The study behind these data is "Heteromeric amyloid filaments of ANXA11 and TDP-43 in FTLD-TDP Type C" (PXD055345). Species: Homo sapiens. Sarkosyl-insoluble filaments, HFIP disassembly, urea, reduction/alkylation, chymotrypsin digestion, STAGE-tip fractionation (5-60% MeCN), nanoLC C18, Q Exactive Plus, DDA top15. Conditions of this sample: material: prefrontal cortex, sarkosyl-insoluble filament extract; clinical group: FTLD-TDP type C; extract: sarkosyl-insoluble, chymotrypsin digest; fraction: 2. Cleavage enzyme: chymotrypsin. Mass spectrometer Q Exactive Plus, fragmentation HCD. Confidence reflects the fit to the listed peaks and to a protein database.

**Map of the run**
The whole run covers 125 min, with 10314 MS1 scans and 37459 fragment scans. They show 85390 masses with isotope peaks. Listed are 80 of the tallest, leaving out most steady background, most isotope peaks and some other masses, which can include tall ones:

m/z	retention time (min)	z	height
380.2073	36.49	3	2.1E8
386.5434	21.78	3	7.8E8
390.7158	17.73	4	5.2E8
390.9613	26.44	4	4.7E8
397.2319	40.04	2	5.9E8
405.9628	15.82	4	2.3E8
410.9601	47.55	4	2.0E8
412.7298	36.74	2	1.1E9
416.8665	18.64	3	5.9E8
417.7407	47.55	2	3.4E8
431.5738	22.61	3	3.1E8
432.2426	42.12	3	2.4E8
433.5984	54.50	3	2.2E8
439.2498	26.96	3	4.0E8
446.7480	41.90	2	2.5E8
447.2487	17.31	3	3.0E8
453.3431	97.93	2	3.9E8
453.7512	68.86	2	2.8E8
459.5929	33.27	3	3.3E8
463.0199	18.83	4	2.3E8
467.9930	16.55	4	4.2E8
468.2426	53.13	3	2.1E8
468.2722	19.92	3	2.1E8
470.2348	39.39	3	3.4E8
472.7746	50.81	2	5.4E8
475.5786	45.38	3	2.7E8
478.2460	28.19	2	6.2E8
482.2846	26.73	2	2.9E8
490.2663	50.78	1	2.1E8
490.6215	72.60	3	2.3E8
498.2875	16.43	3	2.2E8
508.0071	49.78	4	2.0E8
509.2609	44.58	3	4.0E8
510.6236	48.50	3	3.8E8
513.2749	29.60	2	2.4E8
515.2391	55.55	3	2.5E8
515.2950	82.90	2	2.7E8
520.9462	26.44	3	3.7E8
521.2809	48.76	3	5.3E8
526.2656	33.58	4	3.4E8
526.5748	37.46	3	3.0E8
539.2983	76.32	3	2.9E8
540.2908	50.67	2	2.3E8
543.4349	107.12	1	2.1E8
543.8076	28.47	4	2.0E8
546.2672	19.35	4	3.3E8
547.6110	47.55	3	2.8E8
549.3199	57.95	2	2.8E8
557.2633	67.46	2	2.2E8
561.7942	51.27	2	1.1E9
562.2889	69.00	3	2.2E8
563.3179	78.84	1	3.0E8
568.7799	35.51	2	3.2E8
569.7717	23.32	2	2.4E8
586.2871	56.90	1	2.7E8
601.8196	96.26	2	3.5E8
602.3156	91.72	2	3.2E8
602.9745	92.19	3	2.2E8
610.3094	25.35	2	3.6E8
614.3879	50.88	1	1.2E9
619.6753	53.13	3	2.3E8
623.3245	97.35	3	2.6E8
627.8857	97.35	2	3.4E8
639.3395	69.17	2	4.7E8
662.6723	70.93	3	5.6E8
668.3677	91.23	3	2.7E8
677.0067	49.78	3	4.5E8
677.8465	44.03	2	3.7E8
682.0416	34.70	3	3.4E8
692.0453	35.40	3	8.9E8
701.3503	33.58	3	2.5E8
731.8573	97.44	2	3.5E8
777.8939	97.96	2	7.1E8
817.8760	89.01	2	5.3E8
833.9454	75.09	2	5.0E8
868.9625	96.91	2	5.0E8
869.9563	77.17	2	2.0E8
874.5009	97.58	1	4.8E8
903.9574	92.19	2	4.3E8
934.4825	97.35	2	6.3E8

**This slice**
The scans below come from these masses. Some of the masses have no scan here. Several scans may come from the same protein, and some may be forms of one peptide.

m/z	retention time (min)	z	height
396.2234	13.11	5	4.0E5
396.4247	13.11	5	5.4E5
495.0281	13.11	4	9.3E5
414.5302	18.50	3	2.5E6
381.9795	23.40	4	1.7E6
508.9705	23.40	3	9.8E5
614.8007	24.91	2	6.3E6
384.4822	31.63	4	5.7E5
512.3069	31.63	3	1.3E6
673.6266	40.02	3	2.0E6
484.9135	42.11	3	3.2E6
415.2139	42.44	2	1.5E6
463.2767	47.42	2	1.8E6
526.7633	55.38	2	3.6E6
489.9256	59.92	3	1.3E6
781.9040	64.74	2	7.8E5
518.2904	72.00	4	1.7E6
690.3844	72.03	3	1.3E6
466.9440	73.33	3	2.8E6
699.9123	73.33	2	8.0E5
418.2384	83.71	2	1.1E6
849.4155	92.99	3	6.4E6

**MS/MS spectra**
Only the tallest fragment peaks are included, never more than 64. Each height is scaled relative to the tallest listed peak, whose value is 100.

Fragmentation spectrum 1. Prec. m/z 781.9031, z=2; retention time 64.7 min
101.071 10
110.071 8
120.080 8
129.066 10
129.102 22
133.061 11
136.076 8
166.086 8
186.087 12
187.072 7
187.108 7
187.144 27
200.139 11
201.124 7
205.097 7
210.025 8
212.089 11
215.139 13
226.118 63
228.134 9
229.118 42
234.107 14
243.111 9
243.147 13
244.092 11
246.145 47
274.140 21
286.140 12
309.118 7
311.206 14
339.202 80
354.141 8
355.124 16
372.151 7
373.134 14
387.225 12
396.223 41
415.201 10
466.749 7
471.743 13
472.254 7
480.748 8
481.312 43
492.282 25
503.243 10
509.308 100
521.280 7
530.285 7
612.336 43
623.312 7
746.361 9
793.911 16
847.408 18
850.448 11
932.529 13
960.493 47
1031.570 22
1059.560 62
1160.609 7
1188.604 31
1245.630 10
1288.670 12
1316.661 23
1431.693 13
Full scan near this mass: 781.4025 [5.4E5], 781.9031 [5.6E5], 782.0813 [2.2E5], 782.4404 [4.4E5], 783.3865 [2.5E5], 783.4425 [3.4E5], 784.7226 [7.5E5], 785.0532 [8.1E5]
Peptide candidates: {"TIC[+57.0215]RNTTLVEGANL with an M+1 precursor": "high"}
Protein: Neuronal membrane glycoprotein M6-a (GPM6A, P51674)
Peak labels:
187.144 a2
215.139 b2
228.134 y2-H2O
229.118 y2-NH3
243.111 int. GAN
246.145 y2
286.140 int. VEG
372.151 int. EGAN
415.201 b7-H2O^2
471.743 b8-H2O^2
480.748 b8^2
503.243 y5
521.280 b9-H2O^2
530.285 b9^2
623.312 b11^2
746.361 b6
847.408 b7
960.493 b8
1031.570 a9
1059.560 b9
1160.609 a10
1188.604 b10
1245.630 b11
1288.670 a12
1316.661 b12

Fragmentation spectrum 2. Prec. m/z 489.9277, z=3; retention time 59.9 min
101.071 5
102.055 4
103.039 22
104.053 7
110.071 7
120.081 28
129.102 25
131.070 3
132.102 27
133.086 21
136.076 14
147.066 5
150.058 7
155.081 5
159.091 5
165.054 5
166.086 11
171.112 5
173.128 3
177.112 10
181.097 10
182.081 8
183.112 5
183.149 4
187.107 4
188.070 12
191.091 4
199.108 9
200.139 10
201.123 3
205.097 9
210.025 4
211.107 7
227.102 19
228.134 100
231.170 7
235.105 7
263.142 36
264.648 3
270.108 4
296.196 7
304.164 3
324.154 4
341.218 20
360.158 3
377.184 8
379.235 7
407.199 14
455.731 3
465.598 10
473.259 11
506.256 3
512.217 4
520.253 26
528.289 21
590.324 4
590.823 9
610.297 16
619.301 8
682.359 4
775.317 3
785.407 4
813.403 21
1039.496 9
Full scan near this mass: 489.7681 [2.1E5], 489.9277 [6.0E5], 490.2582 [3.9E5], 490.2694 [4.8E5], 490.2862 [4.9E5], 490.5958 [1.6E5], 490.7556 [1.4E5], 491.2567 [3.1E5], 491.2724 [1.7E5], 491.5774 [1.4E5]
Peptide candidates: {"KRGADPGMPEPTVL": "high"}
Protein: Mitochondrial import receptor subunit TOM7 homolog (TOMM7, Q9P0U1)
Peak labels:
102.055 immonium E
104.053 immonium M
132.102 y1
231.170 y2
264.648 b5^2
270.108 int. DPG
324.154 int. PEP
455.731 b9^2
512.217 int. PGMPE
520.253 b10^2
528.289 b5
610.297 b12-H2O^2
619.301 b12^2
682.359 b7
785.407 a8
813.403 b8
1039.496 b10

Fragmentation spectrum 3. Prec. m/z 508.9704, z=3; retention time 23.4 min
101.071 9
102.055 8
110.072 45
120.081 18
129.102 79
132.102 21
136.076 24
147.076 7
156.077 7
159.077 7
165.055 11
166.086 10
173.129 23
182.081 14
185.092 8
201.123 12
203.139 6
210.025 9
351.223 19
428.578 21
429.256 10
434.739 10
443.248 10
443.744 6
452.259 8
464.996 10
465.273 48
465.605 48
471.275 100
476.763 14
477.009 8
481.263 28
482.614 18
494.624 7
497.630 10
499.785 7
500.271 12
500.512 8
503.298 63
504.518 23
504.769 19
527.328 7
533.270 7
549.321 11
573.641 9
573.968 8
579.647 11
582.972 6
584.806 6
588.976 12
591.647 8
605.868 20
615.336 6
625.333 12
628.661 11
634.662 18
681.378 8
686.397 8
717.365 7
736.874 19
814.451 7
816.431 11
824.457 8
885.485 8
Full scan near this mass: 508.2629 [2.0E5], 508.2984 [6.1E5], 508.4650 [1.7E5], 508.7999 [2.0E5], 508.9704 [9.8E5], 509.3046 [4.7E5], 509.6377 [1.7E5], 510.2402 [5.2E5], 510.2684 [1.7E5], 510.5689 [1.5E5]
Peptide candidates: {"GTRLVPAERREKL": "high"}
Protein: Caveolae-associated protein 1 (CAVIN1, Q6NZI2)
Peak labels:
102.055 immonium E
132.102 y1
159.077 b2
351.223 y5^2
499.785 y8^2
503.298 p-NH3^3
527.328 b5
549.321 y9^2
605.868 y10^2
824.457 b8

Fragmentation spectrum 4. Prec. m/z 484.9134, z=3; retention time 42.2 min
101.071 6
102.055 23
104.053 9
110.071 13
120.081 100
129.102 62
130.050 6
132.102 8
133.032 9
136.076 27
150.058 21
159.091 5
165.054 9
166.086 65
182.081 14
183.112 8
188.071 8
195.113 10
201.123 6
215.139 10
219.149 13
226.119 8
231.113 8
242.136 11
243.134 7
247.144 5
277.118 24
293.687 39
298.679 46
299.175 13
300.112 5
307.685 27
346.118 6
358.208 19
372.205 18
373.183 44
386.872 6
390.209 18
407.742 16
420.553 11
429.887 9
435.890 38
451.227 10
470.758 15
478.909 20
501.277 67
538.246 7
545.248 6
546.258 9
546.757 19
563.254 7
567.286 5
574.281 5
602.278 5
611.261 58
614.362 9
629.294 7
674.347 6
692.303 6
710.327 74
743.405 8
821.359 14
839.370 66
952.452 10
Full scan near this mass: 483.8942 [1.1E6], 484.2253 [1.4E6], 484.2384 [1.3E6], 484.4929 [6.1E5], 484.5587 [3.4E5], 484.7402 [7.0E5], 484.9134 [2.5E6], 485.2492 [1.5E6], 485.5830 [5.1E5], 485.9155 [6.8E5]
Peptide candidates: {"RTDKLEVC[+57.0215]REF": "high"}
Protein: Muscleblind-like protein 2 (MBNL2, Q5VZF2)
Peak labels:
102.055 immonium E
120.081 immonium F
166.086 y1
215.139 int. LE-CO
226.119 y3^2
242.136 b4-H2O^2
243.134 int. LE
277.118 y2-H2O
298.679 b5-H2O^2
307.685 b5^2
372.205 b6^2
373.183 b3
451.227 y3
478.909 p-H2O^3
501.277 b4
545.248 int. EVC[+57.0215]R
611.261 y4
614.362 b5
710.327 y5
743.405 b6
821.359 y6-H2O
839.370 y6
952.452 y7

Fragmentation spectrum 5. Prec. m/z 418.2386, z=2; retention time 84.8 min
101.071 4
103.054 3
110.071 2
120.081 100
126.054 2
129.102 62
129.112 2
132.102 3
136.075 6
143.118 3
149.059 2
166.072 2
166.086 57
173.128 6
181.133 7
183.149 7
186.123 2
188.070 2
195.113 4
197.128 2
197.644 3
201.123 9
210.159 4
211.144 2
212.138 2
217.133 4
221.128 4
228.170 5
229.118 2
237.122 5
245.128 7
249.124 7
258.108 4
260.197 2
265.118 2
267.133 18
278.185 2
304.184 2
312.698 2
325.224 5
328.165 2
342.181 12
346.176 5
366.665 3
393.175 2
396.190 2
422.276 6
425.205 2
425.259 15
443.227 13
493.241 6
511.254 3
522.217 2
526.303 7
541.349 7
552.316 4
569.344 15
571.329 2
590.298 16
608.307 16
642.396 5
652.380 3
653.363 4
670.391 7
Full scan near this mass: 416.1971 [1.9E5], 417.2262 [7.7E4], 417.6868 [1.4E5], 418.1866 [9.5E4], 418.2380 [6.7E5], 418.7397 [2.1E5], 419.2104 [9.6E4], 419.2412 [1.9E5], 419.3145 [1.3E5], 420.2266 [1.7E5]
Peptide candidates: {"KVPPFTF": "high"}
Protein: Caveolae-associated protein 1 (CAVIN1, Q6NZI2)
Peak labels:
120.081 immonium F
166.086 y1
195.113 int. PP
197.128 int. VP
210.159 b2-H2O
211.144 b2-NH3
217.133 int. PF-CO
228.170 b2
245.128 int. PF
249.124 y2-H2O
267.133 y2
325.224 b3
328.165 int. PFT-H2O
342.181 int. PPF
346.176 int. PFT
396.190 y3-H2O
422.276 b4
443.227 int. PPFT
493.241 y4-H2O
511.254 y4
541.349 a5
552.316 b5-NH3
569.344 b5
590.298 y5-H2O
608.307 y5
642.396 a6
652.380 b6-H2O
653.363 b6-NH3
670.391 b6

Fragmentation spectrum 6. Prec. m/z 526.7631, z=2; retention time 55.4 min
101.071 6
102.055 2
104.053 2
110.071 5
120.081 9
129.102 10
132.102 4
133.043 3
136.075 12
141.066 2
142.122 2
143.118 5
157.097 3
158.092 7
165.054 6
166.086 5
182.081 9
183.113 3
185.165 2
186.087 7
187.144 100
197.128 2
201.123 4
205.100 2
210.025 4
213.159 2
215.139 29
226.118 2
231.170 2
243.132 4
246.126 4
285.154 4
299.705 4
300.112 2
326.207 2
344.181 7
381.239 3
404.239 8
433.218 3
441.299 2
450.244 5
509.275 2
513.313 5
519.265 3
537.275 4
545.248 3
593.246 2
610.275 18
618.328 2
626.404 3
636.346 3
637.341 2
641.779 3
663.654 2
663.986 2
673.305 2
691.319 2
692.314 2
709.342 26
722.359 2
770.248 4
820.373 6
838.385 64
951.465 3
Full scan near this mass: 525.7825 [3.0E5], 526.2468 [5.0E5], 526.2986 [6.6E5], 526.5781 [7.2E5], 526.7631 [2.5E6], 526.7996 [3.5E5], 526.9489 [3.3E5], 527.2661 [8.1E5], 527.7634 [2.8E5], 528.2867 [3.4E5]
Peptide candidates: {"TLEVC[+57.0215]RQF": "high"}
Protein: Muscleblind-like protein 2 (MBNL2, Q5VZF2)
Peak labels:
101.071 immonium Q
102.055 immonium E
120.081 immonium F
133.043 immonium C(cam)
166.086 y1
187.144 a2
197.128 b2-H2O
215.139 b2
243.132 int. LE
344.181 b3
433.218 y3-NH3
450.244 y3
545.248 int. EVC[+57.0215]R
593.246 y4-NH3
610.275 y4
692.314 y5-NH3
709.342 y5
820.373 y6-H2O
838.385 y6
951.465 y7

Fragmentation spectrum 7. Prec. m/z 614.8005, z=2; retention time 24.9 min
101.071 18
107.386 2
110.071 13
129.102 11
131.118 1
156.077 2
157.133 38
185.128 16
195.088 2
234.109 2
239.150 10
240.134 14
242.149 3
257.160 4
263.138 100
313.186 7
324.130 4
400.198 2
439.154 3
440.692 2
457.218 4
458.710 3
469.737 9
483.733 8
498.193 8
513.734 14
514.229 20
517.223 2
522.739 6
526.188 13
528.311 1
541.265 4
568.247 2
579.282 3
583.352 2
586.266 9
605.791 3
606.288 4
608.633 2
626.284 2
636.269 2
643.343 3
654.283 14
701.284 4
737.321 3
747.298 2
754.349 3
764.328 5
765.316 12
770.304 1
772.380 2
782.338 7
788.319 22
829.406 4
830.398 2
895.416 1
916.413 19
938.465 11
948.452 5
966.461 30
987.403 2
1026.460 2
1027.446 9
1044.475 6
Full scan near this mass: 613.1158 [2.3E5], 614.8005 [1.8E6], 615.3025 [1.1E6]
Peptide candidates: unknown

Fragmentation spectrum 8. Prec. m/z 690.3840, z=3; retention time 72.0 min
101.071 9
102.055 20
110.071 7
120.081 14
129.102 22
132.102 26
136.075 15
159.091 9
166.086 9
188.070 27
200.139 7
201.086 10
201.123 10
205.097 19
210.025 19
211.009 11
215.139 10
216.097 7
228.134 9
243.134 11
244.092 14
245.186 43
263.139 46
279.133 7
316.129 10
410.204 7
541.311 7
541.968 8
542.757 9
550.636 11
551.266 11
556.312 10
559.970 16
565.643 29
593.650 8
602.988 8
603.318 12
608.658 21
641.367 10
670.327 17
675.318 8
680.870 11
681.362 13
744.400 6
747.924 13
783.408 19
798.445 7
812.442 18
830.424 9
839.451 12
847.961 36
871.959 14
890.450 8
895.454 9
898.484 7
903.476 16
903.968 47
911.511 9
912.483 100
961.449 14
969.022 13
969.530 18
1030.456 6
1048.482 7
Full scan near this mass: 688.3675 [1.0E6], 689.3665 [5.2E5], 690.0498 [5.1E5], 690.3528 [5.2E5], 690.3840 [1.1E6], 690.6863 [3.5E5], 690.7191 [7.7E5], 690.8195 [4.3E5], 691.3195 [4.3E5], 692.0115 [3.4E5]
Peptide candidates: {"ERQAGQIKKLEVNEAELL with an M+1 precursor": "high"}
Protein: Caveolae-associated protein 1 (CAVIN1, Q6NZI2)
Peak labels:
101.071 immonium Q
102.055 a1
132.102 y1
201.086 int. EA
215.139 int. LE-CO
216.097 int. NE-CO
243.134 int. LE
244.092 int. NE
245.186 y2
641.367 b11^2
670.327 b6
747.924 b13^2
783.408 b7
812.442 b14^2
839.451 b15-NH3^2
847.961 b15^2
903.476 b16-H2O^2
903.968 b16-NH3^2
911.511 b8
912.483 b16^2
969.022 b17^2
969.530 b17^2 13C

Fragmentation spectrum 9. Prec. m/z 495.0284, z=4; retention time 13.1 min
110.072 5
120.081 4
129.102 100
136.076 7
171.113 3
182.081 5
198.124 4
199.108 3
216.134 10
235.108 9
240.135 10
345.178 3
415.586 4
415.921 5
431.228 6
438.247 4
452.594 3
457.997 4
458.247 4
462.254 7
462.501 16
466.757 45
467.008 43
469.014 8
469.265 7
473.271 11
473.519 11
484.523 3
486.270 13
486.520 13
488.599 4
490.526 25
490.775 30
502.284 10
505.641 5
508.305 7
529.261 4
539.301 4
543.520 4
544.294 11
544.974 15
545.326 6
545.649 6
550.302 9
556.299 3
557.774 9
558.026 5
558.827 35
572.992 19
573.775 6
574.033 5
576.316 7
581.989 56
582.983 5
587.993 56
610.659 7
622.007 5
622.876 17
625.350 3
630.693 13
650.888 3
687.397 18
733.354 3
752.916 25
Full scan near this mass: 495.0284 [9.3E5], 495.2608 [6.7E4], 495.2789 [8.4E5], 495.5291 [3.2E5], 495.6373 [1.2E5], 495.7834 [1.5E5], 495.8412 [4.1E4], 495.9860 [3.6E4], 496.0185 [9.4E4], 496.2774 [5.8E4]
Peptide candidates: {"SKEKMEKTKVRTRENL": "high"}
Protein: Caveolae-associated protein 1 (CAVIN1, Q6NZI2)
Peak labels:
198.124 b2-H2O
199.108 b2-NH3
216.134 b2
345.178 b3
415.586 y10^3
415.921 y10^3 13C
431.228 b7^2
473.271 b4
490.526 p-H2O^4
490.775 p-NH3^4
502.284 y12^3
508.305 y8^2
544.974 y13^3
558.827 y9^2
587.993 y14^3
622.876 y10^2
630.693 y15^3
687.397 y11^2
733.354 b6
752.916 y12^2

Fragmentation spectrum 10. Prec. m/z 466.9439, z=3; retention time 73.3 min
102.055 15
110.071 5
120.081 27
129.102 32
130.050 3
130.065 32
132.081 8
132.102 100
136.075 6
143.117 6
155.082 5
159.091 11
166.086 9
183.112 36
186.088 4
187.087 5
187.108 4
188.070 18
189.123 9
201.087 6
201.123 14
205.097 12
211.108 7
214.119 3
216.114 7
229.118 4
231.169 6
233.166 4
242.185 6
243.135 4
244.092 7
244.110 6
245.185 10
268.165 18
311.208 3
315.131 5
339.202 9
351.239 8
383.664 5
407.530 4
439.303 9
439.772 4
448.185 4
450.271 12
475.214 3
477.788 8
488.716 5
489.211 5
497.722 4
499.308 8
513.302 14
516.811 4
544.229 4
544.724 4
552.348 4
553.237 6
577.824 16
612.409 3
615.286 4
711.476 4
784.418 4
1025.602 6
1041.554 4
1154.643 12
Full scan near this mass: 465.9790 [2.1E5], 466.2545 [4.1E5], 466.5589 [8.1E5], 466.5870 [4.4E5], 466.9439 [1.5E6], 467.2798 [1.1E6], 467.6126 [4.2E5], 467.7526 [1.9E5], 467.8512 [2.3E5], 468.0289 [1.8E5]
Peptide candidates: {"IKKLEVNEAELL": "high"}
Protein: Caveolae-associated protein 1 (CAVIN1, Q6NZI2)
Peak labels:
102.055 immonium E
132.102 y1
242.185 b2
245.185 y2
315.131 int. NEA
477.788 b8^2
513.302 b9^2
577.824 b10^2
612.409 b5
711.476 b6
1025.602 b9
1154.643 b10

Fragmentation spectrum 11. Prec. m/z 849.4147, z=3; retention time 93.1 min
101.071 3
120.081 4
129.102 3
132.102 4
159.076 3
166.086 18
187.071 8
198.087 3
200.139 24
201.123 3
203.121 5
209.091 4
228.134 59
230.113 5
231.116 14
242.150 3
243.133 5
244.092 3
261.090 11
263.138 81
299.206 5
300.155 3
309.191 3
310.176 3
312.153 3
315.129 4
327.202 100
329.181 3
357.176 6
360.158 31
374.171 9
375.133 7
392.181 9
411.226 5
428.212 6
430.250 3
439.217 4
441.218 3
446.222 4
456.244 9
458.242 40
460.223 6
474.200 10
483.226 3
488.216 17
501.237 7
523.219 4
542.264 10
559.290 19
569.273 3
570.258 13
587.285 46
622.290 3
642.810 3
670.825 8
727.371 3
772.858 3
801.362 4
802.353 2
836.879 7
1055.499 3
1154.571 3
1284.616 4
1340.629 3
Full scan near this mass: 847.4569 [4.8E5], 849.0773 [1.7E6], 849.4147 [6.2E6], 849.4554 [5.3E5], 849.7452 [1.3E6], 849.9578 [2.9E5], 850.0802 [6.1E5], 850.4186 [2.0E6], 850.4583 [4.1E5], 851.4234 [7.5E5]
Peptide candidates: {"TQAQLEERQAEMEGAVQSIQGEL with an M+1 precursor": "fairly high"}
Protein: Caveolae-associated protein 1 (CAVIN1, Q6NZI2)
Peak labels:
101.071 immonium Q
132.102 y1
230.113 b2
243.133 y2-H2O
300.155 y3-H2O
428.212 y4-H2O
446.222 y4
642.810 b11^2
772.858 b13^2
801.362 b14^2
836.879 b15^2
1284.616 b11

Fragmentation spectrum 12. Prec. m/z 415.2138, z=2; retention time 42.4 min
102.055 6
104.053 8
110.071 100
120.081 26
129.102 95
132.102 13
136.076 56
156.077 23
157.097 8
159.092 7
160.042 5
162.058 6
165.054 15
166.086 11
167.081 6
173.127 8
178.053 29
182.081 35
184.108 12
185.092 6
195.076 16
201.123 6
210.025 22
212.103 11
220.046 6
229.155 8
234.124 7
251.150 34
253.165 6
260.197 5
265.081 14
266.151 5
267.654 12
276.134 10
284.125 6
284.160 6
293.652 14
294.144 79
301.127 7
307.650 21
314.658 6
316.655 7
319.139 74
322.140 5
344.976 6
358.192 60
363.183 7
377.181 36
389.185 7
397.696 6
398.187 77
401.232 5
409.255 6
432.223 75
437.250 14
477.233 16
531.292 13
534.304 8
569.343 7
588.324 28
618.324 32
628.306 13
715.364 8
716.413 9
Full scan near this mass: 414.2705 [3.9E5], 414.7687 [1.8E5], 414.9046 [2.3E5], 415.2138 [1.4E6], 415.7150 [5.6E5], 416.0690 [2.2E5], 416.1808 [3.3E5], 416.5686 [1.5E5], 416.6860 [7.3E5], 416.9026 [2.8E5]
Peptide candidates: {"NPSVLHY": "high"}
Protein: Muscleblind-like protein 2 (MBNL2, Q5VZF2)
Peak labels:
110.071 immonium H
136.076 immonium Y
182.081 y1
184.108 a2
195.076 b2-NH3
212.103 b2
266.151 y4^2
284.160 int. PSV
301.127 y2-H2O
319.139 y2
358.192 y6^2
432.223 y3
437.250 int. SVLH
531.292 y4
534.304 int. PSVLH
618.324 y5

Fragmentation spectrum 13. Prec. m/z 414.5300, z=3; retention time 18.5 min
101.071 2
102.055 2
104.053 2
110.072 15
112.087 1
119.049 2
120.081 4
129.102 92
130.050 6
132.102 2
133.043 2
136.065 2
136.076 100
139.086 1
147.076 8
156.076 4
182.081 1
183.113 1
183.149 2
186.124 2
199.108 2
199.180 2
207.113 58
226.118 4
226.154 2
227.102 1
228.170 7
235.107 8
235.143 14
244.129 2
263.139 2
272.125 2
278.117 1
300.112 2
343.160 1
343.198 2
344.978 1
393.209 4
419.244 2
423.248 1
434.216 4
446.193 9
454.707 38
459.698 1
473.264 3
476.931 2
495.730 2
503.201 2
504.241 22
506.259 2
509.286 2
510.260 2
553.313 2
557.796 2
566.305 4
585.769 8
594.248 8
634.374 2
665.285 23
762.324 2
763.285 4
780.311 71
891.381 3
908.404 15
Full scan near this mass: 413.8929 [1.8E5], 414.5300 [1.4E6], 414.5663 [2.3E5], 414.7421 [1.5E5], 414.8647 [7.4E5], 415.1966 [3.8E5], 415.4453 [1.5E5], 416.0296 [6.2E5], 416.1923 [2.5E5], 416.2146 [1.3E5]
Peptide candidates: {"AYVKDAC[+57.0215]RMQ": "high"}
Protein: Neuronal membrane glycoprotein M6-a (GPM6A, P51674)
Peak labels:
101.071 immonium Q
104.053 immonium M
112.087 immonium R-NH3
130.050 y1-NH3
133.043 immonium C(cam)
136.076 immonium Y
147.076 y1
207.113 a2
228.170 int. VK
235.107 b2
235.143 int. YV-CO
244.129 int. KD
263.139 int. YV
278.117 y2
343.198 int. VKD
434.216 y3
446.193 y7-NH3^2
454.707 y7^2
495.730 y8-NH3^2
503.201 int. DAC[+57.0215]R
504.241 y8^2
506.259 int. YVKD
585.769 y9^2
594.248 y4
665.285 y5
763.285 y6-NH3
780.311 y6
891.381 y7-NH3
908.404 y7

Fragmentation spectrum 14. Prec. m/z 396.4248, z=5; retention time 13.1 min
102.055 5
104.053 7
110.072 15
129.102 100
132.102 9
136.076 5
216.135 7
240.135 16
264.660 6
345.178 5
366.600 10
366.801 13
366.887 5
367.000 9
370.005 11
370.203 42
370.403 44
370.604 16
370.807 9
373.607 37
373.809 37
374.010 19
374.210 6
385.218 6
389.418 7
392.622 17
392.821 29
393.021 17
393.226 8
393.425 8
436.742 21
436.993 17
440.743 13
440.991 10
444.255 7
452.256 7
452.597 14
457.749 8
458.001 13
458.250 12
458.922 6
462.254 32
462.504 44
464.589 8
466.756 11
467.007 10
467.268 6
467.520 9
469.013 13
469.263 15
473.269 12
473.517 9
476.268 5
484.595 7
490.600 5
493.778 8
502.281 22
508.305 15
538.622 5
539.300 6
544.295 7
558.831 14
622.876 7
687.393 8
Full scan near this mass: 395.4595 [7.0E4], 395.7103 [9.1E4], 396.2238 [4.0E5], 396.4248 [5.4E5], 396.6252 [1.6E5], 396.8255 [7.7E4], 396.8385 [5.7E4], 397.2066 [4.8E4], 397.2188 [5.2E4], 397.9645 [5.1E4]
Peptide candidates: {"SKEKMEKTKVRTRENL with an M+1 precursor": "high"}
Protein: Caveolae-associated protein 1 (CAVIN1, Q6NZI2)
Peak labels:
102.055 immonium E
104.053 immonium M
132.102 y1
216.135 b2
345.178 b3
392.622 p-H2O^5
392.821 p-NH3^5
393.021 p-NH3^5 13C
393.226 p-NH3^5 13C2
393.425 p-NH3^5 13C3
444.255 y7^2
473.269 b4
502.281 y12^3
508.305 y8^2
558.831 y9^2
622.876 y10^2
687.393 y11^2

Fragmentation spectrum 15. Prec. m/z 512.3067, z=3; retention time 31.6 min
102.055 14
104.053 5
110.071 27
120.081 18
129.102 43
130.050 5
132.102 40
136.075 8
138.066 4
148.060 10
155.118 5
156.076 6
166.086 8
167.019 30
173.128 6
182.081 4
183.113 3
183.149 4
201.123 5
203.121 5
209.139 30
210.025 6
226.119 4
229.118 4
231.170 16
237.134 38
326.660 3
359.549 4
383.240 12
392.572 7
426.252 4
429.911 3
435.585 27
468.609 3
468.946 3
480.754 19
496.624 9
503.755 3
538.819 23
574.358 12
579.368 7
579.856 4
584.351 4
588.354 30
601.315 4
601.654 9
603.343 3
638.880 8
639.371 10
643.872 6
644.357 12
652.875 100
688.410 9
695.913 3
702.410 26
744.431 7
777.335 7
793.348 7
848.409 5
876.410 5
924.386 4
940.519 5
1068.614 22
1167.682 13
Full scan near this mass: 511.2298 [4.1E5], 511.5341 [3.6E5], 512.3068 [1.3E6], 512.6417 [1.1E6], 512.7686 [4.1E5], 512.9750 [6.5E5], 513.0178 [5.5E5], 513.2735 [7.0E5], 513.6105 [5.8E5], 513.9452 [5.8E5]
Peptide candidates: {"HVKKIREGQVEVL": "high"}
Protein: Caveolae-associated protein 1 (CAVIN1, Q6NZI2)
Peak labels:
102.055 immonium E
110.071 immonium H
132.102 y1
201.123 int. VE-CO
209.139 a2
229.118 int. VE
231.170 y2
237.134 b2
538.819 b9^2
588.354 b10^2
643.872 b11-H2O^2
644.357 y6
652.875 b11^2
702.410 b12^2

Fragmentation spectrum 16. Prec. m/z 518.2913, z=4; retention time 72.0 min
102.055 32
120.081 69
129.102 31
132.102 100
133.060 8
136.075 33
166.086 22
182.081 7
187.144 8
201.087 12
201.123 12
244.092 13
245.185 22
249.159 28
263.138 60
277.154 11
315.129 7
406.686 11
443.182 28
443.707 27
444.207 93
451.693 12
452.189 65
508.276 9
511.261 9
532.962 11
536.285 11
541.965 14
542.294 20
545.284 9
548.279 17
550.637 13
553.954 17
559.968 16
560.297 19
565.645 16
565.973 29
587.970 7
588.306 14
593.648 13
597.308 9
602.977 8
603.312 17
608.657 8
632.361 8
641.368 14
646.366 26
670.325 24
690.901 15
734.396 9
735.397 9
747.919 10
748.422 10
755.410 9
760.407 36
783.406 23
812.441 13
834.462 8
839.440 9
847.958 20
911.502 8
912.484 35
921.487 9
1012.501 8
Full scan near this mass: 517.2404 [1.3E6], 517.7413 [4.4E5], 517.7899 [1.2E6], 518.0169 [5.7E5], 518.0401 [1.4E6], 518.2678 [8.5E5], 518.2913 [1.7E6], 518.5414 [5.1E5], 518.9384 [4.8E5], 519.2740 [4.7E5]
Peptide candidates: {"ERQAGQIKKLEVNEAELL with an M+2 precursor": "high"}
Protein: Caveolae-associated protein 1 (CAVIN1, Q6NZI2)
Peak labels:
102.055 a1
132.102 y1
245.185 y2
315.129 int. NEA
541.965 b14^3
542.294 b14^3 13C
565.645 b15^3
608.657 b16^3
632.361 b11-H2O^2
641.368 b11^2
670.325 b6
690.901 b12^2
747.919 b13^2
748.422 b13^2 13C
755.410 a7
783.406 b7
812.441 b14^2
839.440 b15-NH3^2
847.958 b15^2
911.502 b8
912.484 b16^2

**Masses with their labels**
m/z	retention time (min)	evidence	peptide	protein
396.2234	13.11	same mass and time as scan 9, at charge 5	SKEKMEKTKVRTRENL	CAVIN1
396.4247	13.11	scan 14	SKEKMEKTKVRTRENL with an M+1 precursor	CAVIN1
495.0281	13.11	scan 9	SKEKMEKTKVRTRENL	CAVIN1
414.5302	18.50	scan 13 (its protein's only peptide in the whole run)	AYVKDAC[+57.0215]RMQ	GPM6A (rests on one peptide)
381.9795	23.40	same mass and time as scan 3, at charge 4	GTRLVPAERREKL	CAVIN1
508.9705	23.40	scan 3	GTRLVPAERREKL	CAVIN1
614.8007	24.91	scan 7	no label	-
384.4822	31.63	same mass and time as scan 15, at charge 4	HVKKIREGQVEVL	CAVIN1
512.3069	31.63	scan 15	HVKKIREGQVEVL	CAVIN1
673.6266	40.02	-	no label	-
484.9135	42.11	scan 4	RTDKLEVC[+57.0215]REF	MBNL2
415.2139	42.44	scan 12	NPSVLHY	MBNL2
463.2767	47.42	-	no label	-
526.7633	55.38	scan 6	TLEVC[+57.0215]RQF	MBNL2
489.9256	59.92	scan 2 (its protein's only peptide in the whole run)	KRGADPGMPEPTVL	TOMM7 (rests on one peptide)
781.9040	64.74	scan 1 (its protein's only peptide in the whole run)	TIC[+57.0215]RNTTLVEGANL with an M+1 precursor	GPM6A (rests on one peptide)
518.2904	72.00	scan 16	ERQAGQIKKLEVNEAELL with an M+2 precursor	CAVIN1
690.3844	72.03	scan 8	ERQAGQIKKLEVNEAELL with an M+1 precursor	CAVIN1
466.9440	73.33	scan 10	IKKLEVNEAELL	CAVIN1
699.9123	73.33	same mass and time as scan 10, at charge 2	IKKLEVNEAELL	CAVIN1
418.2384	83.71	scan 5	KVPPFTF	CAVIN1
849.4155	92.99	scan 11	TQAQLEERQAEMEGAVQSIQGEL with an M+1 precursor	CAVIN1

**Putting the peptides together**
- Scans 1 and 13: 2 peptides of Neuronal membrane glycoprotein M6-a (GPM6A, P51674). These scans cover residues 160-173 and 240-249 of its 278 residues.
- Scans 3, 5, 8, 9, 10, 11, 14, 15 and 16: 7 peptides of Caveolae-associated protein 1 (CAVIN1, Q6NZI2). These scans cover residues 71-93, 129-146, 237-252, 278-290 and 317-336 of its 390 residues.
- Scans 4, 6 and 12: 3 peptides of Muscleblind-like protein 2 (MBNL2, Q5VZF2). These scans cover residues 15-22, 175-185 and 295-301 of its 373 residues.